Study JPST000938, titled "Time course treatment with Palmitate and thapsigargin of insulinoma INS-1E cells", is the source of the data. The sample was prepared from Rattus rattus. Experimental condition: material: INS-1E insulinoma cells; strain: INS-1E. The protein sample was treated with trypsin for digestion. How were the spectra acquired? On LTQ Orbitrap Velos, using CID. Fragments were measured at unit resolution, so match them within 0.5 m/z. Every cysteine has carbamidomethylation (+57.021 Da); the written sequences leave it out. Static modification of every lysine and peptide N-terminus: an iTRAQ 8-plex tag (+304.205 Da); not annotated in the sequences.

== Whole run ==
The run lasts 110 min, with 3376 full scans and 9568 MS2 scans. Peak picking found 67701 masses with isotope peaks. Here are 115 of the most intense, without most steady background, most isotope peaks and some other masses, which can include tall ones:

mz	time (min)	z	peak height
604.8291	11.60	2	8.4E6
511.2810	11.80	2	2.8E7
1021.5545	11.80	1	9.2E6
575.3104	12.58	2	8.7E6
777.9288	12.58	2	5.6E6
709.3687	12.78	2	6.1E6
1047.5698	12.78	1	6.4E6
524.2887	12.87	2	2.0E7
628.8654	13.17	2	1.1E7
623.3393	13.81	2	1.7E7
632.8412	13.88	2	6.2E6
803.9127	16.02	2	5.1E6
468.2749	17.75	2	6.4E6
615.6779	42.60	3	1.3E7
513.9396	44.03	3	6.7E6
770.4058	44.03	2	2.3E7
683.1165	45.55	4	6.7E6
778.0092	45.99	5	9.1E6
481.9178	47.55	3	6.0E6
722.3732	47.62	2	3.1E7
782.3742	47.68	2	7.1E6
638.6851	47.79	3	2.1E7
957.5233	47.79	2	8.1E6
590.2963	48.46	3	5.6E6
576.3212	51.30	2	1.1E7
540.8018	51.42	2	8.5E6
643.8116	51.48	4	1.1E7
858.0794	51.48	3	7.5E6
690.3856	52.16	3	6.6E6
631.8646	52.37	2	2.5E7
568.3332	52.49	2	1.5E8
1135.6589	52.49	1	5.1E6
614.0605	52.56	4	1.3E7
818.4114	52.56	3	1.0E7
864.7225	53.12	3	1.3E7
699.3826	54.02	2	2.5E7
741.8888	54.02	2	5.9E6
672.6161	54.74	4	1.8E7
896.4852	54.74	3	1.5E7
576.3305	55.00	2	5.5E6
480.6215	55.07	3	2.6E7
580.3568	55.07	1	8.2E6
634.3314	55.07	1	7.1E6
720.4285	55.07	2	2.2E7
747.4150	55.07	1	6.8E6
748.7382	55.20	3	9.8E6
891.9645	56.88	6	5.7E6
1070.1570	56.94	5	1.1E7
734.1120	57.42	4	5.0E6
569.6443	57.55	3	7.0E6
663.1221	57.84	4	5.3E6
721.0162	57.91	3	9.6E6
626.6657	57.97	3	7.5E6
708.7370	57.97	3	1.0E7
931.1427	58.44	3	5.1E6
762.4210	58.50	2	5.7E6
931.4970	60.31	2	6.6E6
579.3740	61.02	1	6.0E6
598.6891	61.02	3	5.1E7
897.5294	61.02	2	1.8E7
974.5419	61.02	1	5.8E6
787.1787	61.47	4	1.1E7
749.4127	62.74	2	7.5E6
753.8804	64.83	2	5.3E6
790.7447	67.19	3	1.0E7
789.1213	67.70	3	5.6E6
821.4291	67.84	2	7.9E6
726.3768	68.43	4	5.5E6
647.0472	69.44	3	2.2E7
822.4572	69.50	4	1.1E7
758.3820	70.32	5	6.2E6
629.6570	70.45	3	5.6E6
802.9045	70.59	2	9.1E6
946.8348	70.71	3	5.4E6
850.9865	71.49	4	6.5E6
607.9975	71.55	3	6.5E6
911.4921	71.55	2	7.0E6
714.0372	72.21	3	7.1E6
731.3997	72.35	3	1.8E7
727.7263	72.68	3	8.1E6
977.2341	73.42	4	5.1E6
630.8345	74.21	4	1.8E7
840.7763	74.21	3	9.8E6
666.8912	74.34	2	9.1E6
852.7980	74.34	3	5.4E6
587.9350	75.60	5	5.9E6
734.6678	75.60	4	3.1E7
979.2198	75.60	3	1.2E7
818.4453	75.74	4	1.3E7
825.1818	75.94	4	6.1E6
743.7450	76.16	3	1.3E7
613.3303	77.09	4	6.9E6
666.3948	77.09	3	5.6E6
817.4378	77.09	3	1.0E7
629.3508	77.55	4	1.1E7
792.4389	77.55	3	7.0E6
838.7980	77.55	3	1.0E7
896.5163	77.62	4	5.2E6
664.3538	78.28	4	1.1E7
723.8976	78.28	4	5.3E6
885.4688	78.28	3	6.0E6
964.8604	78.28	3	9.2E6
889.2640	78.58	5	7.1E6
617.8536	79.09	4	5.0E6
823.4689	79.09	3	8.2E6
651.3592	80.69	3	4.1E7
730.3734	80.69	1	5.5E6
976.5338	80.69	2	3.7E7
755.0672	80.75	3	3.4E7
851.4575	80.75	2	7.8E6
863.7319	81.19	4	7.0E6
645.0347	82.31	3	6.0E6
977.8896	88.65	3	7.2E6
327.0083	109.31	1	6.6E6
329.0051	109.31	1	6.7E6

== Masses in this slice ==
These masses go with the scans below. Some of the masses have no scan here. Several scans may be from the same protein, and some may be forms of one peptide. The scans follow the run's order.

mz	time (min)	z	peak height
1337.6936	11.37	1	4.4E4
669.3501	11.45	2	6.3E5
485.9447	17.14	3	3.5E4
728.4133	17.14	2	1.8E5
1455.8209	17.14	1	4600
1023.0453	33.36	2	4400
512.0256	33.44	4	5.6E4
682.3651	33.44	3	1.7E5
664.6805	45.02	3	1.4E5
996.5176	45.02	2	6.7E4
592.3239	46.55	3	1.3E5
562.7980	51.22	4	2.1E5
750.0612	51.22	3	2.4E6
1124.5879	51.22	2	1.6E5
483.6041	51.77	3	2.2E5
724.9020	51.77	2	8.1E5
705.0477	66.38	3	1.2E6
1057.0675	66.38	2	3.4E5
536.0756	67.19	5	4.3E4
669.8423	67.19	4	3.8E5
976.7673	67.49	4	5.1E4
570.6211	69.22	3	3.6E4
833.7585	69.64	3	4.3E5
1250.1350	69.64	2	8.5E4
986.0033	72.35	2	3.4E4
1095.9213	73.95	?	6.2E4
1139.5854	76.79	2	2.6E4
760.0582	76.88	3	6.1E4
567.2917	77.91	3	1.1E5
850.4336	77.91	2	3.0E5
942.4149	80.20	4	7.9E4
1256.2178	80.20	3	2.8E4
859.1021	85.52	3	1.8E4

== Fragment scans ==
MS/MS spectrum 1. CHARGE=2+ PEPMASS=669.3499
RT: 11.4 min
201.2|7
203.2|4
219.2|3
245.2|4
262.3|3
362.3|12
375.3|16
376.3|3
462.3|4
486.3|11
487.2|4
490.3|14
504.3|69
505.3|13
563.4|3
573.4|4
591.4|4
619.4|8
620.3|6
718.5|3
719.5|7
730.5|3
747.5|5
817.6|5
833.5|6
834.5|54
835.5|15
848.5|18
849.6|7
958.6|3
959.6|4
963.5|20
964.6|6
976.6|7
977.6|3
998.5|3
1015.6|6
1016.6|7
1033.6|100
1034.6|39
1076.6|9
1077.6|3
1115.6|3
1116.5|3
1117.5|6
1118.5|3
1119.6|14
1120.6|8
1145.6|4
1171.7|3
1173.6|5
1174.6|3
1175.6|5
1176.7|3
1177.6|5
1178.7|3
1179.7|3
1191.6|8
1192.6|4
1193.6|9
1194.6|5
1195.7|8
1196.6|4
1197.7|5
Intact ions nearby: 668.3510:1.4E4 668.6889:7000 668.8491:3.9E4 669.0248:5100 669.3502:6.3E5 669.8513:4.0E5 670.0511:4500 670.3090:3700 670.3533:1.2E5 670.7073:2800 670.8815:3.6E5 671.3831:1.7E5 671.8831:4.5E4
Annotation:
m/z 245.2: y2-NH3
m/z 262.3: y2
m/z 362.3: b1
m/z 375.3: y3
m/z 376.3: y3 isotope
m/z 462.3: a2
m/z 486.3: y4-H2O
m/z 490.3: b2
m/z 504.3: y4
m/z 505.3: y4 isotope
m/z 563.4: a3
m/z 573.4: b3-H2O
m/z 591.4: b3
m/z 619.4: y5
m/z 719.5: b4
m/z 730.5: y6-NH3
m/z 747.5: y6
m/z 834.5: b5
m/z 835.5: b5 isotope
m/z 848.5: y7
m/z 849.6: y7 isotope
m/z 958.6: y8-H2O
m/z 959.6: y8-NH3
m/z 963.5: b6
m/z 964.6: b6 isotope
m/z 976.6: y8
m/z 977.6: y8 isotope
m/z 1076.6: b7
m/z 1077.6: b7 isotope
m/z 1145.6: b8-H2O
Putative peptide: GQTQDEISR - high
From: KH homology domain-containing protein 4 (Khdc4, A6J698, Rattus norvegicus)

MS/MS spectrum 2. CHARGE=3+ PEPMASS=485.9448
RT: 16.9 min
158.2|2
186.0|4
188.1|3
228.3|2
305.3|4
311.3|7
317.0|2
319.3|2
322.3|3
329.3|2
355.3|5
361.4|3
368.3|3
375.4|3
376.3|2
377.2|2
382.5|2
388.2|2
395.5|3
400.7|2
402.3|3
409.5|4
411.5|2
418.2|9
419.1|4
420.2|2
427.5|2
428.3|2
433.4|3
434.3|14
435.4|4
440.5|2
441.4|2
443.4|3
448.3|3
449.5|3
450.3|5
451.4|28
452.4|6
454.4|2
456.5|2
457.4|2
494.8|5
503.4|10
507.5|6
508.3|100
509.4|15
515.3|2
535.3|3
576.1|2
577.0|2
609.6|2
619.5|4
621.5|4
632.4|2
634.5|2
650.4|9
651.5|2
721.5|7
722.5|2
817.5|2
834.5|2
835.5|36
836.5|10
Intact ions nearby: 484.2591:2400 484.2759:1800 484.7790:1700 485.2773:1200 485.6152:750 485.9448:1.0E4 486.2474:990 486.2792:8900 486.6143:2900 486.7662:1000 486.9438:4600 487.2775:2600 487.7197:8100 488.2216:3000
Annotation:
m/z 368.3: y4++
m/z 418.2: b5++
m/z 433.4: y1-H2O
m/z 434.3: b1
m/z 435.4: b1 isotope
m/z 451.4: y1
m/z 452.4: y1 isotope
m/z 503.4: b7++
m/z 507.5: a2
m/z 508.3: y2
m/z 509.4: y2 isotope
m/z 535.3: b2
m/z 621.5: y3
m/z 632.4: b3-H2O
m/z 650.4: b3
m/z 651.5: b3 isotope
m/z 721.5: b4
m/z 722.5: b4 isotope
m/z 817.5: b5-H2O
m/z 835.5: b5
m/z 836.5: b5 isotope
Putative peptide: ETDANLGK - high
From: Vesicle transport through interaction with t-SNAREs homolog 1A (Vti1a, Q9JI51, Rattus norvegicus)

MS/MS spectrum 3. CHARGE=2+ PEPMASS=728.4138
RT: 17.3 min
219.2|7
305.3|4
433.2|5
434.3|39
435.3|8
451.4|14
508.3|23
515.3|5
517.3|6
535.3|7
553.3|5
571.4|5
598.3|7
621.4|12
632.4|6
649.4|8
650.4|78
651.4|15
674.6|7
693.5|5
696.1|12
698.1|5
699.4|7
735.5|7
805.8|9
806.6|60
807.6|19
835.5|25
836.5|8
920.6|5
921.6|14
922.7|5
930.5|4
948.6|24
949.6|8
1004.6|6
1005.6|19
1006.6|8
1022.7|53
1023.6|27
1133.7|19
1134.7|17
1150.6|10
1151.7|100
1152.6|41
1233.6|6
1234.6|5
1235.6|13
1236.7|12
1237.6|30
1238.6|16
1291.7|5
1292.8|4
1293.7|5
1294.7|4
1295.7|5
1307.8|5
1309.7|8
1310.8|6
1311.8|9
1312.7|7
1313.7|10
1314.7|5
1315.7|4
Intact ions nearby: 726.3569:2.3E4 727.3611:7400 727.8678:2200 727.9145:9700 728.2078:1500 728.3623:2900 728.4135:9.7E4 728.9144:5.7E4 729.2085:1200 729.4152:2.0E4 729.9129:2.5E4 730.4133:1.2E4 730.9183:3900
The same neutral mass as scan 2, in a different charge state and at about the same time. Recurring here: scan 2's b1, b2, b3, b5, y1, y2 and y3.
Annotation:
m/z 434.3: b1
m/z 435.3: b1 isotope
m/z 451.4: y1
m/z 508.3: y2
m/z 517.3: b2-H2O
m/z 535.3: b2
m/z 621.4: y3
m/z 632.4: b3-H2O
m/z 650.4: b3
m/z 651.4: b3 isotope
m/z 693.5: a4
m/z 735.5: y4
m/z 806.6: y5
m/z 807.6: y5 isotope
m/z 835.5: b5
m/z 836.5: b5 isotope
m/z 920.6: a6
m/z 921.6: y6
m/z 922.7: y6 isotope
m/z 930.5: b6-H2O
m/z 948.6: b6
m/z 949.6: b6 isotope
m/z 1004.6: y7-H2O
m/z 1005.6: b7
m/z 1006.6: b7 isotope
m/z 1022.7: y7
m/z 1023.6: y7 isotope
Putative peptide: ETDANLGK - high
From: Vesicle transport through interaction with t-SNAREs homolog 1A (Vti1a, Q9JI51, Rattus norvegicus)

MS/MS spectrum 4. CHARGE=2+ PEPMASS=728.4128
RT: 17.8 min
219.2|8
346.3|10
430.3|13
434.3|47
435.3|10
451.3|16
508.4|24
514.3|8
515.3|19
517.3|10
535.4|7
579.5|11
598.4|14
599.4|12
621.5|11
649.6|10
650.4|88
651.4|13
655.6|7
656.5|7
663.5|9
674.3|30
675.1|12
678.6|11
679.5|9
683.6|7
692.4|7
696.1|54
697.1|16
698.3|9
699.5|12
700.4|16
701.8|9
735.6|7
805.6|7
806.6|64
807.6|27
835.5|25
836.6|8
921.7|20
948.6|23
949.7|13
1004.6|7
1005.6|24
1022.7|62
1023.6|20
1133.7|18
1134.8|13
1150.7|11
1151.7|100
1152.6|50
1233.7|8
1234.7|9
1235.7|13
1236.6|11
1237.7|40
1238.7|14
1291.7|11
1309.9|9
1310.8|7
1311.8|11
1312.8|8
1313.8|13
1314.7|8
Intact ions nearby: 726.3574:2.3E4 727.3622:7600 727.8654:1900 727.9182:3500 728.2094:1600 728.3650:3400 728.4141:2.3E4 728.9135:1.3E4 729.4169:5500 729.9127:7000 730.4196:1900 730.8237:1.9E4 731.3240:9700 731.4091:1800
The same neutral mass as scan 2, at another charge. Shared peaks include scan 2's b1, b2, b3, b5, y1, y2 and y3.
Annotation:
m/z 434.3: b1
m/z 435.3: b1 isotope
m/z 451.3: y1
m/z 508.4: y2
m/z 517.3: b2-H2O
m/z 535.4: b2
m/z 621.5: y3
m/z 650.4: b3
m/z 651.4: b3 isotope
m/z 735.6: y4
m/z 806.6: y5
m/z 807.6: y5 isotope
m/z 835.5: b5
m/z 836.6: b5 isotope
m/z 921.7: y6
m/z 948.6: b6
m/z 949.7: b6 isotope
m/z 1004.6: y7-H2O
m/z 1005.6: b7
m/z 1022.7: y7
m/z 1023.6: y7 isotope
Putative peptide: ETDANLGK - high
From: Vesicle transport through interaction with t-SNAREs homolog 1A (Vti1a, Q9JI51, Rattus norvegicus)

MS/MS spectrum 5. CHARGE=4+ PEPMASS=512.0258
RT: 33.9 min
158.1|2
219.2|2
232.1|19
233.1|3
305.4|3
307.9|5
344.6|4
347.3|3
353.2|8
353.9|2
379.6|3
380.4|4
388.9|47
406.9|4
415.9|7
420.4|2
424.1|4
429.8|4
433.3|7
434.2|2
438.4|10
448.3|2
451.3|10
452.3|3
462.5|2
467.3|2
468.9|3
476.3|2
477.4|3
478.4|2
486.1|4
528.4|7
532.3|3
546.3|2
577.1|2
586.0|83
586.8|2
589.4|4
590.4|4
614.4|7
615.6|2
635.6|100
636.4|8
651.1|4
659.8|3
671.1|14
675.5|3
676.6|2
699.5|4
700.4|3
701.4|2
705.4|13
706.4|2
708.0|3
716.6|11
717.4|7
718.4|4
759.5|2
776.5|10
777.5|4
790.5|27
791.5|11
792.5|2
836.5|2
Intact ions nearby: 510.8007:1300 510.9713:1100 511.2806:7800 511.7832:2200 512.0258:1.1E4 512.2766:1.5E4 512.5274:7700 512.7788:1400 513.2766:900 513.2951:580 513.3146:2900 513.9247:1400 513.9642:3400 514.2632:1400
Annotation:
m/z 388.9: b5++
m/z 438.4: b6++
m/z 451.3: y1
m/z 452.3: y1 isotope
m/z 477.4: b2
m/z 528.4: y6++
m/z 586.0: y7++
m/z 614.4: y2
m/z 615.6: y2 isotope
m/z 635.6: y8++
m/z 671.1: y9++
m/z 705.4: b4
m/z 706.4: b4 isotope
m/z 716.6: b11++
m/z 776.5: b5
m/z 777.5: b5 isotope
Putative peptide: GDNNAVDDRGLYK - high
From: Signal peptidase complex catalytic subunit SEC11A (Sec11a, P42667, Rattus norvegicus)

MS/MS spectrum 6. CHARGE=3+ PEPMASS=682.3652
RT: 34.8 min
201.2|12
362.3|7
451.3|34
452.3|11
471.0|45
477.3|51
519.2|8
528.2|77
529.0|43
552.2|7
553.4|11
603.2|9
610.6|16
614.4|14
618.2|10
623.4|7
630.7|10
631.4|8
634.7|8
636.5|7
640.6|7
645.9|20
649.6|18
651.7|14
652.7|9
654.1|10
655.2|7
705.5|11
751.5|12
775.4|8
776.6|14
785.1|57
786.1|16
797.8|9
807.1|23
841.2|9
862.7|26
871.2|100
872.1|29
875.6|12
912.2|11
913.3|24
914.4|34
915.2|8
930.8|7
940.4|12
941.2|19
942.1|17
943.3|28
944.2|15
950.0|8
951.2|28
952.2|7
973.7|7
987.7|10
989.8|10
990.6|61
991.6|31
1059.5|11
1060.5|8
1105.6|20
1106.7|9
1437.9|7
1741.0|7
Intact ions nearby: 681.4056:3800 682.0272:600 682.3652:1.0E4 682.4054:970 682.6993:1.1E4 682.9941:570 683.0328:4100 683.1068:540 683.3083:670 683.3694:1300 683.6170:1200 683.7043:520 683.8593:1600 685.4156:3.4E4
Same neutral mass as scan 5, in a different charge state. Recurring here: scan 5's b2, b4, y1, y2 and y6++.
Annotation:
m/z 362.3: b1
m/z 451.3: y1
m/z 452.3: y1 isotope
m/z 471.0: y5++
m/z 477.3: b2
m/z 528.2: y6++
m/z 553.4: b8++
m/z 614.4: y2
m/z 631.4: b9++
m/z 705.5: b4
m/z 785.1: y11++
m/z 797.8: b12++
m/z 875.6: b6
m/z 990.6: b7
m/z 991.6: b7 isotope
m/z 1105.6: b8
m/z 1106.7: b8 isotope
Putative peptide: GDNNAVDDRGLYK - high
From: Signal peptidase complex catalytic subunit SEC11A (Sec11a, P42667, Rattus norvegicus)

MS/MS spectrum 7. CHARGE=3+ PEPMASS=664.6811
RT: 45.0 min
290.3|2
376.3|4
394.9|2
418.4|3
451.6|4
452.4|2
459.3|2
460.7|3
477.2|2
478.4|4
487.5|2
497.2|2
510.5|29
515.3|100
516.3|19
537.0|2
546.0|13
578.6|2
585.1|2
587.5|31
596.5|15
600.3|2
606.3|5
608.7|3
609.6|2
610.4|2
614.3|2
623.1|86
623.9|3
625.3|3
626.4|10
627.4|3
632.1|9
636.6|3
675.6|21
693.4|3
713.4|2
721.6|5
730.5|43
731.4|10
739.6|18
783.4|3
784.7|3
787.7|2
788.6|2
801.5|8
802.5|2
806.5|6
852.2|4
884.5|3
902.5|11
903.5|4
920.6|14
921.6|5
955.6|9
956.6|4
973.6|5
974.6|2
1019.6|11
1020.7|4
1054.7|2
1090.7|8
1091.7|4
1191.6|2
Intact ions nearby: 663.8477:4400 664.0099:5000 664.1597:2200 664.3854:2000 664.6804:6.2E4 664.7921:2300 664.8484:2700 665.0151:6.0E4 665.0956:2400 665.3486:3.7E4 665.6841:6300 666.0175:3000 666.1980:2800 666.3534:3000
Annotation:
m/z 290.3: y2
m/z 376.3: b1
m/z 418.4: y4
m/z 459.3: b2-H2O
m/z 510.5: b7++
m/z 515.3: y5
m/z 516.3: y5 isotope
m/z 546.0: b8++
m/z 587.5: b9-H2O++
m/z 596.5: b9++
m/z 606.3: b3
m/z 623.1: b10-H2O++
m/z 625.3: y6-H2O
m/z 626.4: y6-NH3
m/z 627.4: y6-NH3 isotope
m/z 632.1: b10++
m/z 675.6: b11++
m/z 693.4: b4
m/z 730.5: y7
m/z 731.4: y7 isotope
m/z 739.6: b12++
m/z 783.4: y8-H2O
m/z 801.5: y8
m/z 802.5: y8 isotope
m/z 806.5: b5
m/z 852.2: b15++
m/z 884.5: y9-H2O
m/z 902.5: y9
m/z 920.6: b6
m/z 921.6: b6 isotope
m/z 955.6: y10-H2O
m/z 956.6: y10-H2O isotope
m/z 973.6: y10
m/z 974.6: y10 isotope
m/z 1019.6: b7
m/z 1020.7: b7 isotope
m/z 1090.7: b8
m/z 1091.7: b8 isotope
m/z 1191.6: b9
Putative peptide: ATESLNVATASQPGADR - high
From: RB binding protein 6, ubiquitin ligase (Rbbp6, A0ABK0LEQ4, Rattus norvegicus)

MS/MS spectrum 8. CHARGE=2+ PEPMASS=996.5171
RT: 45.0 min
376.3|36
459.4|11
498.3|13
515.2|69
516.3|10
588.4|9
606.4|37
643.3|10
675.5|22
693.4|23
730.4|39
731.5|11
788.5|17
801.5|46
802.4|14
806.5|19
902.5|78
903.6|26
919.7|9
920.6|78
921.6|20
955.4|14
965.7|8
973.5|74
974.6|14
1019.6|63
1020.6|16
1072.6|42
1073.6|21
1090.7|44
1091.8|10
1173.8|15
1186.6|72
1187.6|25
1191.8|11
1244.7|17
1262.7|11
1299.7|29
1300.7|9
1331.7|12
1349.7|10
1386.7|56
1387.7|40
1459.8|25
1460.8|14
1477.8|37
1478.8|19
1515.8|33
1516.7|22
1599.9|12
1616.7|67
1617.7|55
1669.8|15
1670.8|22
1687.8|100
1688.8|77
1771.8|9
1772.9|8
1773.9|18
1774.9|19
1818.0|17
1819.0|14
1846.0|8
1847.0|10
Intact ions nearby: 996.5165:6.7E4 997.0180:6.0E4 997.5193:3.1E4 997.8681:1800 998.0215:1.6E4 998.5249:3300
Same neutral mass as scan 7, at another charge and at about the same time. Shared peaks include scan 7's b7, b8, b9, y5, y7, y8, y9 and y10.
Annotation:
m/z 376.3: b1
m/z 459.4: b2-H2O
m/z 498.3: y5-NH3
m/z 515.2: y5
m/z 516.3: y5 isotope
m/z 588.4: b3-H2O
m/z 606.4: b3
m/z 643.3: y6
m/z 675.5: b4-H2O
m/z 693.4: b4
m/z 730.4: y7
m/z 731.5: y7 isotope
m/z 788.5: b5-H2O
m/z 801.5: y8
m/z 802.4: y8 isotope
m/z 806.5: b5
m/z 902.5: y9
m/z 920.6: b6
m/z 921.6: b6 isotope
m/z 955.4: y10-H2O
m/z 973.5: y10
m/z 974.6: y10 isotope
m/z 1019.6: b7
m/z 1020.6: b7 isotope
m/z 1072.6: y11
m/z 1090.7: b8
m/z 1091.8: b8 isotope
m/z 1173.8: b9-H2O
m/z 1186.6: y12
m/z 1187.6: y12 isotope
m/z 1191.8: b9
m/z 1244.7: b10-H2O
m/z 1262.7: b10
m/z 1299.7: y13
m/z 1300.7: y13 isotope
m/z 1331.7: b11-H2O
m/z 1349.7: b11
m/z 1386.7: y14
m/z 1387.7: y14 isotope
m/z 1459.8: b12-H2O
m/z 1477.8: b12
m/z 1478.8: b12 isotope
m/z 1515.8: y15
m/z 1516.7: y15 isotope
m/z 1599.9: y16-NH3
m/z 1616.7: y16
m/z 1617.7: y16 isotope
m/z 1818.0: b16
m/z 1819.0: b16 isotope
Putative peptide: ATESLNVATASQPGADR - high
From: RB binding protein 6, ubiquitin ligase (Rbbp6, A0ABK0LEQ4, Rattus norvegicus)

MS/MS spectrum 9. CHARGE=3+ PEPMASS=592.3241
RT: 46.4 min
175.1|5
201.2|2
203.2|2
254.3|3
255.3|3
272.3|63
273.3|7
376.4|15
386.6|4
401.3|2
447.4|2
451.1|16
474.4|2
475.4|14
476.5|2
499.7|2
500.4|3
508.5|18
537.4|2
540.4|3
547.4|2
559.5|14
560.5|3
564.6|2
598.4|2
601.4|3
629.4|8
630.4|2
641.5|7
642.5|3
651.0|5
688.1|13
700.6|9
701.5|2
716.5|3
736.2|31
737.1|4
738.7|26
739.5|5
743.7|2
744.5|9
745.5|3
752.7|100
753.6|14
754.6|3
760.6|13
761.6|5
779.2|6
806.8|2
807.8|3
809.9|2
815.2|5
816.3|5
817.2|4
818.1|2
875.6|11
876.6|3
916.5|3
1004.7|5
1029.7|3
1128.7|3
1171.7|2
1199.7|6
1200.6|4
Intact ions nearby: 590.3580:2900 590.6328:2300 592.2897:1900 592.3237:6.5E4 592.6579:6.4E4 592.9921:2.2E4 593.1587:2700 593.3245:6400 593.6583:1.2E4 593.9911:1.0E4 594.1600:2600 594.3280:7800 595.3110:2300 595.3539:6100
Annotation:
m/z 175.1: y1
m/z 201.2: y3++
m/z 254.3: y2-H2O
m/z 272.3: y2
m/z 376.4: b1
m/z 401.3: y3
m/z 447.4: a2
m/z 451.1: y7++
m/z 475.4: b2
m/z 476.5: b2 isotope
m/z 508.5: y8++
m/z 540.4: y4-NH3
m/z 559.5: b8++
m/z 641.5: y5-NH3
m/z 642.5: y5-NH3 isotope
m/z 651.0: y11++
m/z 688.1: b10++
m/z 700.6: y12++
m/z 752.7: b11++
m/z 760.6: b5
m/z 761.6: b5 isotope
m/z 875.6: b6
m/z 876.6: b6 isotope
m/z 1004.7: b7
Putative peptide: AVLGDDEITREPR - high
From: Disks large homolog 1 (Dlg1, Q62696, Rattus norvegicus)

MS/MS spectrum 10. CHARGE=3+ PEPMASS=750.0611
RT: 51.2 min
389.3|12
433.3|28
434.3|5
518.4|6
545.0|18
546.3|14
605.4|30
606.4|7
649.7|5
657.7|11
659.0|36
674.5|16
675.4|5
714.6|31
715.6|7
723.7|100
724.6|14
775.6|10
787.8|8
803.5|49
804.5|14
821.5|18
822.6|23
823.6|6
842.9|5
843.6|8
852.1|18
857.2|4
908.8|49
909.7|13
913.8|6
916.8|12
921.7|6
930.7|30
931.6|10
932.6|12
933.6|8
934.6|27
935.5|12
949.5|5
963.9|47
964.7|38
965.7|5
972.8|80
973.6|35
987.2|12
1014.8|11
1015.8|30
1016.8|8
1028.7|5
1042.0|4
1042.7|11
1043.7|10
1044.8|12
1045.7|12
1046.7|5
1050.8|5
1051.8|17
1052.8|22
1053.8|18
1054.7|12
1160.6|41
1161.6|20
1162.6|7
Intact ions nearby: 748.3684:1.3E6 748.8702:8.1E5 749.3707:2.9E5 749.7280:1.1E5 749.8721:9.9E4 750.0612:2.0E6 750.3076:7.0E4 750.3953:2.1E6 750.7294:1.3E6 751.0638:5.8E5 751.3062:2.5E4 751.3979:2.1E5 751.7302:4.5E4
Annotation:
m/z 389.3: y3
m/z 433.3: b1
m/z 434.3: b1 isotope
m/z 545.0: b6++
m/z 546.3: b2
m/z 605.4: y5
m/z 606.4: y5 isotope
m/z 659.0: y11++
m/z 674.5: b3
m/z 675.4: b3 isotope
m/z 714.6: b9++
m/z 723.7: y12++
m/z 787.8: y13++
m/z 803.5: b4
m/z 804.5: b4 isotope
m/z 821.5: y7
m/z 822.6: b11++
m/z 852.1: y14++
m/z 908.8: y15++
m/z 921.7: b13-H2O++
m/z 930.7: b13++
m/z 932.6: b5
m/z 933.6: b5 isotope
m/z 934.6: y8
m/z 935.5: y8 isotope
m/z 987.2: b14++
m/z 1028.7: b15-H2O++
m/z 1160.6: y10
m/z 1161.6: y10 isotope
Putative peptide: QLQEERPELSESELTR - high
From: Nucleolar transcription factor 1 (Ubtf, P25977, Rattus norvegicus)

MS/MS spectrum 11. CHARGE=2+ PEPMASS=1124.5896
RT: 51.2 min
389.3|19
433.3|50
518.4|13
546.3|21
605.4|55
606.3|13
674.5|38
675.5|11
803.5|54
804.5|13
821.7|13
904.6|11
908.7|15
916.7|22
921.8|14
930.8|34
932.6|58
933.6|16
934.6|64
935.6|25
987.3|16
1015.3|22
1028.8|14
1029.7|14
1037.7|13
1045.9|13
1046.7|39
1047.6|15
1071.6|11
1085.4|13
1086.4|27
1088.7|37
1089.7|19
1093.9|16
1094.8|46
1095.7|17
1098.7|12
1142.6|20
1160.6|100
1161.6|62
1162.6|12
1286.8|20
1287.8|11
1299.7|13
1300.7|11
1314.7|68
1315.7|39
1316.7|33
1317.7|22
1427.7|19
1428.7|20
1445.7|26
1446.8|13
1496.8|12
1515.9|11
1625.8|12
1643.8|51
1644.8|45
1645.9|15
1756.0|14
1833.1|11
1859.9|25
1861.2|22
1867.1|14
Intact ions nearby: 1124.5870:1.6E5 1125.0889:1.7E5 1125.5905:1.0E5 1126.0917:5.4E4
The same neutral mass as scan 10, in a different charge state and at about the same time. The peaks in common include that scan's b4, b5, b13++, y3, y5, y8, y10 and y15++.
Annotation:
m/z 389.3: y3
m/z 433.3: b1
m/z 518.4: y4 or a2
m/z 546.3: b2
m/z 605.4: y5
m/z 606.3: y5 isotope
m/z 674.5: b3
m/z 675.5: b3 isotope
m/z 803.5: b4
m/z 804.5: b4 isotope
m/z 904.6: a5
m/z 908.7: y15++
m/z 930.8: b13++
m/z 932.6: b5
m/z 933.6: b5 isotope
m/z 934.6: y8
m/z 935.6: y8 isotope
m/z 1037.7: b15++
m/z 1071.6: b6-NH3
m/z 1088.7: b6
m/z 1089.7: b6 isotope
m/z 1142.6: y10-H2O
m/z 1160.6: y10
m/z 1161.6: y10 isotope
m/z 1286.8: a8
m/z 1299.7: y11-NH3
m/z 1300.7: y11-NH3 isotope
m/z 1314.7: b8
m/z 1315.7: b8 isotope
m/z 1316.7: y11
m/z 1317.7: y11 isotope
m/z 1427.7: y12-H2O or b9
m/z 1428.7: y12-NH3
m/z 1445.7: y12
m/z 1446.8: y12 isotope
m/z 1496.8: b10-H2O
m/z 1625.8: b11-H2O
m/z 1643.8: b11
m/z 1644.8: b11 isotope
m/z 1859.9: b13
Putative peptide: QLQEERPELSESELTR - high
From: Nucleolar transcription factor 1 (Ubtf, P25977, Rattus norvegicus)

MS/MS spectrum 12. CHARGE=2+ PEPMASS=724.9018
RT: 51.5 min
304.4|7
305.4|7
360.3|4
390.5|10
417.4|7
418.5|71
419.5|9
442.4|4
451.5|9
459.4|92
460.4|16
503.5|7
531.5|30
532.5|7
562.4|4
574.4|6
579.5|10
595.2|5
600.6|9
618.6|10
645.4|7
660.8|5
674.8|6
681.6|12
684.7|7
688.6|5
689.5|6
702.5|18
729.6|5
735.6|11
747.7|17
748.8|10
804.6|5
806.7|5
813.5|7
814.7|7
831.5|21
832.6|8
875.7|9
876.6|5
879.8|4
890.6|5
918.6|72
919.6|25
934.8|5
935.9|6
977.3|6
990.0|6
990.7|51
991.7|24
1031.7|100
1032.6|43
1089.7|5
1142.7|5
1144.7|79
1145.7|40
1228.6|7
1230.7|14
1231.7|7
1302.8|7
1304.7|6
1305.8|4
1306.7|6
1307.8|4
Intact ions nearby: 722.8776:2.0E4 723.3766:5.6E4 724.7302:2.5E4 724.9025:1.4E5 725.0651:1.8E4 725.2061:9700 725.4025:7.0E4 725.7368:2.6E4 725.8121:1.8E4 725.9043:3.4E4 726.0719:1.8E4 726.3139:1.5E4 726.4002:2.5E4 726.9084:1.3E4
Annotation:
m/z 360.3: y3
m/z 390.5: a1
m/z 418.5: b1
m/z 419.5: b1 isotope
m/z 442.4: y4-NH3
m/z 459.4: y4
m/z 460.4: y4 isotope
m/z 503.5: a2
m/z 531.5: b2
m/z 532.5: b2 isotope
m/z 574.4: y5
m/z 600.6: b3-H2O
m/z 618.6: b3
m/z 645.4: y6
m/z 702.5: y7
m/z 729.6: b4-H2O
m/z 747.7: b4
m/z 748.8: b4 isotope
m/z 804.6: b5
m/z 813.5: y8-H2O
m/z 831.5: y8
m/z 832.6: y8 isotope
m/z 875.7: b6
m/z 876.6: b6 isotope
m/z 918.6: y9
m/z 919.6: y9 isotope
m/z 990.7: b7
m/z 991.7: b7 isotope
m/z 1031.7: y10
m/z 1032.6: y10 isotope
m/z 1089.7: b8
Putative peptide: LLSEGADVNAR - high
From: Mitochondrial disaggregase (Clpb, Q9WTT2, Rattus norvegicus)

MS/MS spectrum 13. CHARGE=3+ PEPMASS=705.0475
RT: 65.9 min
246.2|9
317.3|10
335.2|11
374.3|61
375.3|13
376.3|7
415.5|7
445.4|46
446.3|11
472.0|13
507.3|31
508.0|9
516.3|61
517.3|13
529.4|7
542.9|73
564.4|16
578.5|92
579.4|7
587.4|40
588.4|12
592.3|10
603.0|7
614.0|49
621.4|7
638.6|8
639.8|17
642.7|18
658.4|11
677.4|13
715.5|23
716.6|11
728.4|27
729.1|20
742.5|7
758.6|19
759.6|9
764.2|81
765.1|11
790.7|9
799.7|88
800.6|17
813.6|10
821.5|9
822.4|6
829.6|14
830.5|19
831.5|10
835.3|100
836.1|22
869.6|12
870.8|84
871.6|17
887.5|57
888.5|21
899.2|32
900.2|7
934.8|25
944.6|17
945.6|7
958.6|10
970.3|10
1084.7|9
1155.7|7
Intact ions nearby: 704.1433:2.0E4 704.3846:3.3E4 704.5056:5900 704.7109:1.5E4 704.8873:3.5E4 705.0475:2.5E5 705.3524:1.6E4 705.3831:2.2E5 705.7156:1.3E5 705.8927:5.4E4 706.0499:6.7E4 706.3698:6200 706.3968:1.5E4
Annotation:
m/z 246.2: y2
m/z 317.3: y3
m/z 374.3: y4
m/z 375.3: y4 isotope
m/z 445.4: y5
m/z 446.3: y5 isotope
m/z 516.3: y6
m/z 517.3: y6 isotope
m/z 587.4: y7
m/z 588.4: y7 isotope
m/z 614.0: b11++
m/z 642.7: b12++
m/z 658.4: y8
m/z 677.4: y17-H2O++
m/z 715.5: y9
m/z 716.6: y9 isotope
m/z 728.4: b14++
m/z 742.5: b5
m/z 764.2: b15++
m/z 790.7: b16-H2O++
m/z 799.7: b16++
m/z 813.6: b6
m/z 830.5: y10
m/z 831.5: y10 isotope
m/z 835.3: b17++
m/z 870.8: b18++
m/z 887.5: y11
m/z 888.5: y11 isotope
m/z 899.2: b19++
m/z 934.8: b20++
m/z 958.6: y12
m/z 970.3: b21++
m/z 1084.7: b9
m/z 1155.7: b10
Putative peptide: GLGPLAEAAAAGDGAAAAGAAR - high
From: Striatin (Strn, P70483, Rattus norvegicus)

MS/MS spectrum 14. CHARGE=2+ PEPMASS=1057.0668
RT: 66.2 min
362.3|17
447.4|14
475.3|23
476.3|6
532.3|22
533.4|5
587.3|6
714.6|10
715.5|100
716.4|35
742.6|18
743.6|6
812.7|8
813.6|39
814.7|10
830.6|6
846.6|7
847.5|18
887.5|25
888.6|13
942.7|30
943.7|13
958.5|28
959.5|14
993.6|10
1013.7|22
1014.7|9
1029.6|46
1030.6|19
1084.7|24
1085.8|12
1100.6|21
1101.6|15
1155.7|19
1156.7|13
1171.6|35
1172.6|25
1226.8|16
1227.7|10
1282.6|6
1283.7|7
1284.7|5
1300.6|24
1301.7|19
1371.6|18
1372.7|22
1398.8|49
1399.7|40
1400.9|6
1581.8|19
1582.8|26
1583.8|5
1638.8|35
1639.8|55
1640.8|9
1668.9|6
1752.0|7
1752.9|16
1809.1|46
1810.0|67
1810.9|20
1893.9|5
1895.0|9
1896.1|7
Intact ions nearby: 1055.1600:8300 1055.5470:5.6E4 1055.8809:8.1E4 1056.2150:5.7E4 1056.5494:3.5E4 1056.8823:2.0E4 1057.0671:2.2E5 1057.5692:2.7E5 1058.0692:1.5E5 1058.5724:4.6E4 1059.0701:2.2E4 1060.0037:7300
Same neutral mass as scan 13, at another charge and at about the same time. Shared peaks include scan 13's b6, b9, b10, y7, y9, y10, y11 and y12.
Annotation:
m/z 362.3: b1
m/z 447.4: a2
m/z 475.3: b2
m/z 476.3: b2 isotope
m/z 532.3: b3
m/z 533.4: b3 isotope
m/z 587.3: y7
m/z 714.6: a5
m/z 715.5: y9
m/z 716.4: y9 isotope
m/z 742.6: b5
m/z 743.6: b5 isotope
m/z 813.6: b6
m/z 814.7: b6 isotope
m/z 830.6: y10
m/z 887.5: y11
m/z 888.6: y11 isotope
m/z 942.7: b7
m/z 943.7: b7 isotope
m/z 958.5: y12
m/z 959.5: y12 isotope
m/z 1013.7: b8
m/z 1014.7: b8 isotope
m/z 1029.6: y13
m/z 1030.6: y13 isotope
m/z 1084.7: b9
m/z 1085.8: b9 isotope
m/z 1100.6: y14
m/z 1101.6: y14 isotope
m/z 1155.7: b10
m/z 1156.7: b10 isotope
m/z 1171.6: y15
m/z 1172.6: y15 isotope
m/z 1226.8: b11
m/z 1227.7: b11 isotope
m/z 1282.6: y16-H2O
m/z 1300.6: y16
m/z 1301.7: y16 isotope
m/z 1371.6: y17
m/z 1398.8: b13
m/z 1399.7: b13 isotope
m/z 1581.8: y19
m/z 1638.8: y20
m/z 1668.9: b17
m/z 1752.0: y21
Putative peptide: GLGPLAEAAAAGDGAAAAGAAR - high
From: Striatin (Strn, P70483, Rattus norvegicus)

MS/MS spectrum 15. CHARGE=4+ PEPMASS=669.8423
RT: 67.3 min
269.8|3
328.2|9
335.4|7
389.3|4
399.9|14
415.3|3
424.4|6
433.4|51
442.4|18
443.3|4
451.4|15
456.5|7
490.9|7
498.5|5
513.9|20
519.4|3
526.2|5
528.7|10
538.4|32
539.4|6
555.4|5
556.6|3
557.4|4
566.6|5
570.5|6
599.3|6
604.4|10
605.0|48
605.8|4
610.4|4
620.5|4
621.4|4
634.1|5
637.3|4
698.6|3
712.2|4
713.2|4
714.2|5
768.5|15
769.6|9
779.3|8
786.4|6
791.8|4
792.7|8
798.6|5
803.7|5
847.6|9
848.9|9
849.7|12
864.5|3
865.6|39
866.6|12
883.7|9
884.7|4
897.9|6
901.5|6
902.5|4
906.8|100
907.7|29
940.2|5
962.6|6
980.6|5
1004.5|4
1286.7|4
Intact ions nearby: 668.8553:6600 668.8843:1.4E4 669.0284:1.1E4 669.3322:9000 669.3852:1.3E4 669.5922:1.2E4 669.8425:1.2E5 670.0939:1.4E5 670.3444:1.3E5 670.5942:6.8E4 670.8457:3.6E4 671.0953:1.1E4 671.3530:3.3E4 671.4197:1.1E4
Annotation:
m/z 335.4: b3++
m/z 399.9: b4++
m/z 433.4: y1-H2O or y5++
m/z 442.4: b1
m/z 443.3: b1 isotope
m/z 451.4: y1
m/z 456.5: b5++
m/z 490.9: y6++
m/z 513.9: b6++
m/z 528.7: b10+++
m/z 538.4: y2
m/z 539.4: y2 isotope
m/z 555.4: b2
m/z 570.5: b7++
m/z 605.0: b12+++
m/z 768.5: y4
m/z 792.7: b10++
m/z 798.6: b4
m/z 847.6: y5-H2O
m/z 848.9: b11++
m/z 865.6: y5
m/z 866.6: y5 isotope
m/z 883.7: y12++
m/z 906.8: b12++
m/z 940.2: y13++
m/z 962.6: y6-H2O
m/z 980.6: y6
m/z 1004.5: y14++
m/z 1286.7: b8
Putative peptide: HLNEIDLFHCIDPN(deam)DSK - fairly high
From: Prostaglandin E synthase 3 (Ptges3, P83868, Rattus norvegicus)

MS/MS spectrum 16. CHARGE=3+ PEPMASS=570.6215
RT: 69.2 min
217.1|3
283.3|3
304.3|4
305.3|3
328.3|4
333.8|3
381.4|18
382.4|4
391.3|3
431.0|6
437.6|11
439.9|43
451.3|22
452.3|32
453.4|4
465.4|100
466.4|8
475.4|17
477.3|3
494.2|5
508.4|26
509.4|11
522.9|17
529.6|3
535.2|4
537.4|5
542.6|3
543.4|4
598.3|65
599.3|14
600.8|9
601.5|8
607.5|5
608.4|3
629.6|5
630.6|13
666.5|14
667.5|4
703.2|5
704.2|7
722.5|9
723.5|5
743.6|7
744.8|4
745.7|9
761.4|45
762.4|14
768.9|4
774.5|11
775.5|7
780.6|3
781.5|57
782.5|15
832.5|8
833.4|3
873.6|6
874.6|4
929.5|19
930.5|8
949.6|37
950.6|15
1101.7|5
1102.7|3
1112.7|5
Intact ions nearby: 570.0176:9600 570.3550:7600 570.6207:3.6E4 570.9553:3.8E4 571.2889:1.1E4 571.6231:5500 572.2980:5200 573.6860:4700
Annotation:
m/z 304.3: y2
m/z 381.4: y5++
m/z 439.9: b5++
m/z 451.3: y3
m/z 452.3: b1
m/z 453.4: b1 isotope
m/z 465.4: y7++
m/z 475.4: b6++
m/z 522.9: y8++
m/z 537.4: a2
m/z 598.3: y4
m/z 599.3: y4 isotope
m/z 630.6: b8++
m/z 666.5: b3
m/z 667.5: b3 isotope
m/z 761.4: y5
m/z 762.4: y5 isotope
m/z 781.5: b4
m/z 782.5: b4 isotope
m/z 832.5: y6
m/z 833.4: y6 isotope
m/z 929.5: y7
m/z 930.5: y7 isotope
m/z 949.6: b6
m/z 950.6: b6 isotope
m/z 1112.7: b7
Putative peptide: FITDPAYFM(ox)ER - high
From: Huntingtin-associated protein 1 (Hap1, P54256, Rattus norvegicus)

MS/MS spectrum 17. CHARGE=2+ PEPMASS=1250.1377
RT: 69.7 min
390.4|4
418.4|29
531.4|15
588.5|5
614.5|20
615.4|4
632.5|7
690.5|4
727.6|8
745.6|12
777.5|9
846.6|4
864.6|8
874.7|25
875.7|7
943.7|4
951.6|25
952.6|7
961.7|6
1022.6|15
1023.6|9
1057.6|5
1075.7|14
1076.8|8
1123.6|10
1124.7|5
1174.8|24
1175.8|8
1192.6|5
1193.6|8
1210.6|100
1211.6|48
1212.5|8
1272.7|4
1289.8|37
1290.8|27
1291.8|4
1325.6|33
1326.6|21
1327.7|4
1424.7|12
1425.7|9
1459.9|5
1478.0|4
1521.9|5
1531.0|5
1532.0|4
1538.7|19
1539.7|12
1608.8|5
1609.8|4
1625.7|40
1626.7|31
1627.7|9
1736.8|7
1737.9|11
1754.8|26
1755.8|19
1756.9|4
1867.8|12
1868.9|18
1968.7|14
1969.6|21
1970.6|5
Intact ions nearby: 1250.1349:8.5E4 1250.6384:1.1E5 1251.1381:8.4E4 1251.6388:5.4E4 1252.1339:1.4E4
Annotation:
m/z 390.4: a1
m/z 418.4: b1
m/z 531.4: b2
m/z 614.5: b3-H2O
m/z 615.4: b3-H2O isotope
m/z 632.5: b3
m/z 690.5: y5
m/z 727.6: b4-H2O
m/z 745.6: b4
m/z 777.5: y6
m/z 846.6: a5
m/z 864.6: y7
m/z 874.7: b5
m/z 875.7: b5 isotope
m/z 943.7: b6-H2O
m/z 951.6: y8
m/z 952.6: y8 isotope
m/z 961.7: b6
m/z 1022.6: y9
m/z 1023.6: y9 isotope
m/z 1057.6: b7-H2O
m/z 1075.7: b7
m/z 1076.8: b7 isotope
m/z 1123.6: y10
m/z 1124.7: y10 isotope
m/z 1174.8: b8
m/z 1175.8: b8 isotope
m/z 1192.6: y11-H2O
m/z 1193.6: y11-NH3
m/z 1210.6: y11
m/z 1211.6: y11 isotope
m/z 1272.7: b9-NH3
m/z 1289.8: b9
m/z 1290.8: b9 isotope
m/z 1325.6: y12
m/z 1326.6: y12 isotope
m/z 1424.7: y13
m/z 1425.7: y13 isotope
m/z 1459.9: b11-H2O
m/z 1478.0: b11
m/z 1531.0: b12-H2O
m/z 1538.7: y14
m/z 1539.7: y14 isotope
m/z 1608.8: y15-NH3
m/z 1609.8: y15-NH3 isotope
m/z 1625.7: y15
m/z 1626.7: y15 isotope
m/z 1736.8: y16-H2O
m/z 1737.9: y16-NH3
m/z 1754.8: y16
m/z 1755.8: y16 isotope
m/z 1867.8: y17
Putative peptide: ILTLESNVDSTASSSCQINR - high
From: Striatin (Strn, P70483, Rattus norvegicus)

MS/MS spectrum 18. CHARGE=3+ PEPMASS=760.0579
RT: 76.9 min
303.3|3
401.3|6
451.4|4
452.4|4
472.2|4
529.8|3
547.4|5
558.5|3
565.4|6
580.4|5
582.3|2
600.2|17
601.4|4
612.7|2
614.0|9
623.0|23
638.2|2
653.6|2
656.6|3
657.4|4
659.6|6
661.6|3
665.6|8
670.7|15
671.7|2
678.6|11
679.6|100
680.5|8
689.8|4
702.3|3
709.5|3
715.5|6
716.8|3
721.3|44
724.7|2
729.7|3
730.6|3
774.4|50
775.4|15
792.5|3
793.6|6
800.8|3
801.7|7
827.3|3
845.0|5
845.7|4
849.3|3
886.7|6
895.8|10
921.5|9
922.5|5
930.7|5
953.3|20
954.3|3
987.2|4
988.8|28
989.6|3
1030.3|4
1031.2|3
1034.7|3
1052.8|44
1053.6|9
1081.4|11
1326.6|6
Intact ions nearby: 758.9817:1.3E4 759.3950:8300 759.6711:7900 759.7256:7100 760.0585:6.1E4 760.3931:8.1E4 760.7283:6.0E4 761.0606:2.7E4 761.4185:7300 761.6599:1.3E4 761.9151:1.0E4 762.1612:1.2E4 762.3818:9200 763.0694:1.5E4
Annotation:
m/z 303.3: y3
m/z 472.2: y5-NH3
m/z 547.4: b2-H2O
m/z 565.4: b2
m/z 614.0: b8-H2O++
m/z 623.0: b8++
m/z 670.7: b9-H2O++
m/z 678.6: b3
m/z 679.6: b9++
m/z 774.4: y8
m/z 775.4: y8 isotope
m/z 793.6: b4
m/z 845.0: b12++
m/z 895.8: b13++
m/z 921.5: y9
m/z 922.5: y9 isotope
m/z 930.7: b5
m/z 953.3: b14++
m/z 988.8: b15++
m/z 1034.7: y10
m/z 1052.8: b16++
m/z 1081.4: b17++
Putative peptide: FLLDHQGELFPSTDAQGV - high
From: Rho GTPase activating protein 1 (Arhgap1, A0A0G2JYR5, Rattus norvegicus)

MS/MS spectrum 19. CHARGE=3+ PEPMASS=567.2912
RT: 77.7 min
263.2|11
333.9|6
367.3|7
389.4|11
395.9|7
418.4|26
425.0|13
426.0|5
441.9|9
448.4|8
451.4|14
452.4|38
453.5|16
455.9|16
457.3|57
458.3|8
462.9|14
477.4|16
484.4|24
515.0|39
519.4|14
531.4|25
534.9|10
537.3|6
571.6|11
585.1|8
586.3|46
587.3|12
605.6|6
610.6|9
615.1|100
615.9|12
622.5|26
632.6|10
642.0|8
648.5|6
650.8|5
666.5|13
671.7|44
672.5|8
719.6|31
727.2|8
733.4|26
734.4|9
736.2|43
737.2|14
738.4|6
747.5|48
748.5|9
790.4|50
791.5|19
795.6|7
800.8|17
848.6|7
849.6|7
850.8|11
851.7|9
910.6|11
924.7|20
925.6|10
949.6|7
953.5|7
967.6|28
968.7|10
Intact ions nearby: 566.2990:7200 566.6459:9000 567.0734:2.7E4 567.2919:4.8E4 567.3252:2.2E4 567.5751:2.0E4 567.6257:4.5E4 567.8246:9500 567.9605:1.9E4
Annotation:
m/z 263.2: y2
m/z 367.3: y6++
m/z 395.9: y7++
m/z 418.4: b1
m/z 457.3: y4
m/z 458.3: y4 isotope
m/z 477.4: y8++
m/z 484.4: b6++
m/z 531.4: b2
m/z 534.9: y9++
m/z 586.3: y5
m/z 587.3: y5 isotope
m/z 622.5: b8++
m/z 632.6: b3
m/z 719.6: b10++
m/z 733.4: y6
m/z 734.4: y6 isotope
m/z 747.5: b4
m/z 748.5: b4 isotope
m/z 790.4: y7
m/z 791.5: y7 isotope
m/z 910.6: b5
m/z 949.6: b6-H2O
m/z 953.5: y8
m/z 967.6: b6
m/z 968.7: b6 isotope
Putative peptide: ILTDYGFEGHPF - high
From: NADH dehydrogenase [ubiquinone] iron-sulfur protein 3, mitochondrial (Ndufs3, D3ZG43, Rattus norvegicus)

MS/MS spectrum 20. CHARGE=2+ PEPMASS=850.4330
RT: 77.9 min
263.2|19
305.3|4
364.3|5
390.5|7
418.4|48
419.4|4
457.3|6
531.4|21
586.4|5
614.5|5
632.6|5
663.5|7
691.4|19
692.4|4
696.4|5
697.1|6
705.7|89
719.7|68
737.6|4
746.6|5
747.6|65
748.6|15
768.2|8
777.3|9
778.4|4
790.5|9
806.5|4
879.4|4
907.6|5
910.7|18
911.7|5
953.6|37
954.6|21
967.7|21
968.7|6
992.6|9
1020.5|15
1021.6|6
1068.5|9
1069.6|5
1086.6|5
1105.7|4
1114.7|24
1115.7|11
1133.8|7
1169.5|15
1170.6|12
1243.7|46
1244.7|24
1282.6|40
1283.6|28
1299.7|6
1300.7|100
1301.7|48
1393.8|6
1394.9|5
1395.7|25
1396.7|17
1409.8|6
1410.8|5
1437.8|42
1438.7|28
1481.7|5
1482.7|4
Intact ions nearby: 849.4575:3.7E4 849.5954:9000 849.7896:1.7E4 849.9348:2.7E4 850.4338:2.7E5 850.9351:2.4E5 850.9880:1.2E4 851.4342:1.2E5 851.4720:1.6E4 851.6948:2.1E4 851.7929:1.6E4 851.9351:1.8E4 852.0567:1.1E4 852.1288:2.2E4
The same neutral mass as scan 19, at another charge and at about the same time. Shared peaks include that scan's b5, b6, b10++, y2, y4, y5, y7 and y8.
Annotation:
m/z 263.2: y2
m/z 390.5: a1
m/z 418.4: b1
m/z 419.4: b1 isotope
m/z 457.3: y4
m/z 531.4: b2
m/z 586.4: y5
m/z 614.5: b3-H2O
m/z 632.6: b3
m/z 719.7: b10++
m/z 747.6: b4
m/z 748.6: b4 isotope
m/z 768.2: b11++
m/z 790.5: y7
m/z 910.7: b5
m/z 911.7: b5 isotope
m/z 953.6: y8
m/z 954.6: y8 isotope
m/z 967.7: b6
m/z 968.7: b6 isotope
m/z 1068.5: y9
m/z 1069.6: y9 isotope
m/z 1086.6: a7
m/z 1114.7: b7
m/z 1115.7: b7 isotope
m/z 1169.5: y10
m/z 1170.6: y10 isotope
m/z 1243.7: b8
m/z 1244.7: b8 isotope
m/z 1282.6: y11
m/z 1283.6: y11 isotope
m/z 1300.7: b9
m/z 1301.7: b9 isotope
m/z 1409.8: a10
m/z 1437.8: b10
m/z 1438.7: b10 isotope
Putative peptide: ILTDYGFEGHPF - high
From: NADH dehydrogenase [ubiquinone] iron-sulfur protein 3, mitochondrial (Ndufs3, D3ZG43, Rattus norvegicus)

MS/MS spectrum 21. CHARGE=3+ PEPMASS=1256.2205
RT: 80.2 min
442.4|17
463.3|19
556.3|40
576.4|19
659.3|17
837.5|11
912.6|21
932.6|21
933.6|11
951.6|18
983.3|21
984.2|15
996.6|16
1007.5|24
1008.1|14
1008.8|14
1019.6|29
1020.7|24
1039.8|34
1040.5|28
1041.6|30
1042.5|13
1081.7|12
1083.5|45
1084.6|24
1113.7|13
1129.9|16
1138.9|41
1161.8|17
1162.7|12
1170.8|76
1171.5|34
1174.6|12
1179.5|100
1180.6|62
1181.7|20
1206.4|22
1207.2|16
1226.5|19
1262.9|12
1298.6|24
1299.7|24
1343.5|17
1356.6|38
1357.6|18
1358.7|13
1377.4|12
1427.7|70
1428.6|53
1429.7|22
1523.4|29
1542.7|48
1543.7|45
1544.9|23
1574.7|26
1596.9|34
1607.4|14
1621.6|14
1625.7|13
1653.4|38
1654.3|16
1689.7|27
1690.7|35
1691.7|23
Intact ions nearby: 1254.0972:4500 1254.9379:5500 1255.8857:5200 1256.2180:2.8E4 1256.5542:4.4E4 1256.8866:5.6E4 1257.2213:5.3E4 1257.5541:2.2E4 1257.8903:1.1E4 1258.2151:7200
Annotation:
m/z 442.4: b1
m/z 463.3: y4
m/z 556.3: b2
m/z 576.4: y5
m/z 912.6: b6
m/z 983.3: b14++
m/z 996.6: y8
m/z 1039.8: b15++
m/z 1041.6: b7
m/z 1042.5: b7 isotope
m/z 1083.5: y9
m/z 1084.6: y9 isotope
m/z 1170.8: b17++ or y19++
m/z 1206.4: b18++
m/z 1262.9: b19++
m/z 1298.6: b9
m/z 1356.6: y11
m/z 1357.6: y11 isotope
m/z 1427.7: y12 or b10
m/z 1542.7: y13
m/z 1543.7: y13 isotope
m/z 1689.7: y14
m/z 1690.7: y14 isotope
Putative peptide: HNPSTAEEQEMM(diox)ENLFDALCSCLM(ox)LSSNR - low or HNPSTAEEQEM(diox)MENLFDALCSCLM(ox)LSSNR - low
Same sequence; the site is what is uncertain.
From: Beta-catenin-like protein 1 (Ctnnbl1, Q4V8K2, Rattus norvegicus)

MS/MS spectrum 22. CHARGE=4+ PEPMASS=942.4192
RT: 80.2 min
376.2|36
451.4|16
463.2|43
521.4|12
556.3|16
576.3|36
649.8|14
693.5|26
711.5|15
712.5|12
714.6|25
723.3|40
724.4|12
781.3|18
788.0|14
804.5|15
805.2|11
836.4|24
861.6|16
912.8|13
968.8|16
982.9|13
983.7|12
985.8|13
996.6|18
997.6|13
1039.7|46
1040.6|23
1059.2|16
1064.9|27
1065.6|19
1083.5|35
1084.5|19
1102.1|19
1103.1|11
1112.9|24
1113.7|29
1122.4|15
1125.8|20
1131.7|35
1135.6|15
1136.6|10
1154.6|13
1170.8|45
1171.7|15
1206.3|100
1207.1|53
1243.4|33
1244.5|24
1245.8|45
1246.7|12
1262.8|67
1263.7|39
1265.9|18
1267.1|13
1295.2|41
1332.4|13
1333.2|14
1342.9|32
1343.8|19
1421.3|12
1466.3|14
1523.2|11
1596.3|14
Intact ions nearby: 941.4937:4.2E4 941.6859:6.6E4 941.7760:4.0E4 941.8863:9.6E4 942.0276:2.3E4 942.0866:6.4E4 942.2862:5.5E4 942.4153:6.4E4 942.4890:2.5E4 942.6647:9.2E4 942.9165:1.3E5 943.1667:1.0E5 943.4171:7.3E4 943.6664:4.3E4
Annotation:
m/z 376.2: y3
m/z 463.2: y4
m/z 521.4: b7++
m/z 556.3: b2
m/z 576.3: y5
m/z 649.8: b9++
m/z 714.6: b10++ or y12++
m/z 723.3: y6
m/z 724.4: y6 isotope
m/z 836.4: y7
m/z 861.6: b12++
m/z 982.9: b14++
m/z 996.6: y8
m/z 997.6: y8 isotope
m/z 1039.7: b15++
m/z 1065.6: y9-H2O
m/z 1083.5: y9
m/z 1084.5: y9 isotope
m/z 1112.9: b16++
m/z 1170.8: y19++ or b17++
m/z 1206.3: b18++
m/z 1243.4: y10
m/z 1244.5: y10 isotope
m/z 1262.8: b19++
m/z 1342.9: b20++
m/z 1466.3: b22++
m/z 1596.3: b24++
Putative peptide: HNPSTAEEQEMM(diox)ENLFDALCSCLM(ox)LSSNR - low or HNPSTAEEQEM(diox)MENLFDALCSCLM(ox)LSSNR - very low
Same sequence; the site is what is uncertain.
From: Beta-catenin-like protein 1 (Ctnnbl1, Q4V8K2, Rattus norvegicus)

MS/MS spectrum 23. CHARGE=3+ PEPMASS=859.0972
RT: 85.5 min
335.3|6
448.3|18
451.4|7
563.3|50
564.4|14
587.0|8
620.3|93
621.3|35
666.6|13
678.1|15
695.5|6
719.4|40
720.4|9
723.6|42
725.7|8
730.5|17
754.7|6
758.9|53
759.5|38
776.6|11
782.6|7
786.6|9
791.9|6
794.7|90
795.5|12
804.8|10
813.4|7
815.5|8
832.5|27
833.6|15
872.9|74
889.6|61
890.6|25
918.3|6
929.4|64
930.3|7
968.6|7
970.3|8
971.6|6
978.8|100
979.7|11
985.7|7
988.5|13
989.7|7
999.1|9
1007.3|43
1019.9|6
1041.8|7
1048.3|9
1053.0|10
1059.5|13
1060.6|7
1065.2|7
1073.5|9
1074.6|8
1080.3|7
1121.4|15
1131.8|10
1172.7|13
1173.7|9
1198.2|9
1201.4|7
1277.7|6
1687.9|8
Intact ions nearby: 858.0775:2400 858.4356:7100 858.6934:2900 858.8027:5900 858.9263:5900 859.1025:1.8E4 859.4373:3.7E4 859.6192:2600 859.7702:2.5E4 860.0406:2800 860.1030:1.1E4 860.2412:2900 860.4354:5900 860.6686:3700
Annotation:
m/z 335.3: y2
m/z 448.3: y3
m/z 563.3: y4
m/z 564.4: y4 isotope
m/z 587.0: b7++
m/z 620.3: y5
m/z 621.3: y5 isotope
m/z 719.4: y6
m/z 720.4: y6 isotope
m/z 723.6: b9++
m/z 758.9: b10++
m/z 782.6: b4
m/z 794.7: b11++
m/z 815.5: y7-NH3
m/z 832.5: y7
m/z 833.6: y7 isotope
m/z 872.9: b13++
m/z 889.6: y8
m/z 890.6: y8 isotope
m/z 929.4: b14++
m/z 971.6: y9-NH3
m/z 978.8: b15++
m/z 988.5: y9
m/z 989.7: y9 isotope
m/z 1007.3: b16++
m/z 1059.5: y10
m/z 1060.6: y10 isotope
m/z 1073.5: b6
m/z 1121.4: b18++
m/z 1172.7: b7
m/z 1173.7: b7 isotope
Putative peptide: NYAEYQVCLAAVGLVGDLCR - fairly high
From: Importin subunit beta-1 (Kpnb1, F2Z3Q8, Rattus norvegicus)

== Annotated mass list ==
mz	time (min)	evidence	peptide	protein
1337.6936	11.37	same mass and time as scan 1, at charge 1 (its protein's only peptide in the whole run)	GQTQDEISR	Khdc4 (rests on one peptide)
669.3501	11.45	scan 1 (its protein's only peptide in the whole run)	GQTQDEISR	Khdc4 (rests on one peptide)
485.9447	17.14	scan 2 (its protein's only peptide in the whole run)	ETDANLGK	Vti1a (rests on one peptide)
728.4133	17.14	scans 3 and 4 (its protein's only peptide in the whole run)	ETDANLGK	Vti1a (rests on one peptide)
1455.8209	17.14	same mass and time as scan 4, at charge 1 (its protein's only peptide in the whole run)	ETDANLGK	Vti1a (rests on one peptide)
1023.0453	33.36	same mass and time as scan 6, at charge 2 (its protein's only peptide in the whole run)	GDNNAVDDRGLYK	Sec11a (rests on one peptide)
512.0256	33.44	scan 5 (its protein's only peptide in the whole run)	GDNNAVDDRGLYK	Sec11a (rests on one peptide)
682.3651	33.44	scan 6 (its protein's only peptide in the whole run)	GDNNAVDDRGLYK	Sec11a (rests on one peptide)
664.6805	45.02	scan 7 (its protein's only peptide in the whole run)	ATESLNVATASQPGADR	Rbbp6 (rests on one peptide)
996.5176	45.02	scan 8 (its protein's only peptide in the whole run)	ATESLNVATASQPGADR	Rbbp6 (rests on one peptide)
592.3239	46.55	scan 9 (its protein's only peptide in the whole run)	AVLGDDEITREPR	Dlg1 (rests on one peptide)
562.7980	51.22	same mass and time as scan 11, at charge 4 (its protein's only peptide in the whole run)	QLQEERPELSESELTR	Ubtf (rests on one peptide)
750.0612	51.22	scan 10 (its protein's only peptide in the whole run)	QLQEERPELSESELTR	Ubtf (rests on one peptide)
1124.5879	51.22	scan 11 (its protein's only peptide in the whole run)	QLQEERPELSESELTR	Ubtf (rests on one peptide)
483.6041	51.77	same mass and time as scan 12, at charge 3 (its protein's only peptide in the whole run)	LLSEGADVNAR	Clpb (rests on one peptide)
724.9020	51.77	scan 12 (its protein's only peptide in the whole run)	LLSEGADVNAR	Clpb (rests on one peptide)
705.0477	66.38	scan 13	GLGPLAEAAAAGDGAAAAGAAR	Strn
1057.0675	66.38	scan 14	GLGPLAEAAAAGDGAAAAGAAR	Strn
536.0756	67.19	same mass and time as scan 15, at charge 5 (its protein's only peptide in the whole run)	HLNEIDLFHCIDPN(deam)DSK	Ptges3 (rests on one peptide)
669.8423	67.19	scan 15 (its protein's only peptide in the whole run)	HLNEIDLFHCIDPN(deam)DSK	Ptges3 (rests on one peptide)
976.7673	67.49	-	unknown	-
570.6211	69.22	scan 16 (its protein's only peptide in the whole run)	FITDPAYFM(ox)ER	Hap1 (rests on one peptide)
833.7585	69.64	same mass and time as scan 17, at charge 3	ILTLESNVDSTASSSCQINR	Strn
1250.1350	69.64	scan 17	ILTLESNVDSTASSSCQINR	Strn
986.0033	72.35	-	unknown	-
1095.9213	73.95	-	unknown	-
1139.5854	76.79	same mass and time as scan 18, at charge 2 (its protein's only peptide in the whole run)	FLLDHQGELFPSTDAQGV	Arhgap1 (rests on one peptide)
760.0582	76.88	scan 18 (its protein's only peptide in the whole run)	FLLDHQGELFPSTDAQGV	Arhgap1 (rests on one peptide)
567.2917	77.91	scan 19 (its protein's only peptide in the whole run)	ILTDYGFEGHPF	Ndufs3 (rests on one peptide)
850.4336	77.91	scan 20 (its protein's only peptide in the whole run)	ILTDYGFEGHPF	Ndufs3 (rests on one peptide)
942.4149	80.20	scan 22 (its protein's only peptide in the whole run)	HNPSTAEEQEMM(diox)ENLFDALCSCLM(ox)LSSNR (site uncertain)	Ctnnbl1 (rests on one peptide)
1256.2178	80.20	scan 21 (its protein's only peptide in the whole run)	HNPSTAEEQEMM(diox)ENLFDALCSCLM(ox)LSSNR (site uncertain)	Ctnnbl1 (rests on one peptide)
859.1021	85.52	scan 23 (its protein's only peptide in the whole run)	NYAEYQVCLAAVGLVGDLCR	Kpnb1 (rests on one peptide)

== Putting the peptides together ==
- Scans 13, 14 and 17: 2 peptides of Striatin (Strn, P70483, Rattus norvegicus). These scans cover residues 23-44 and 650-669 of its 780 residues.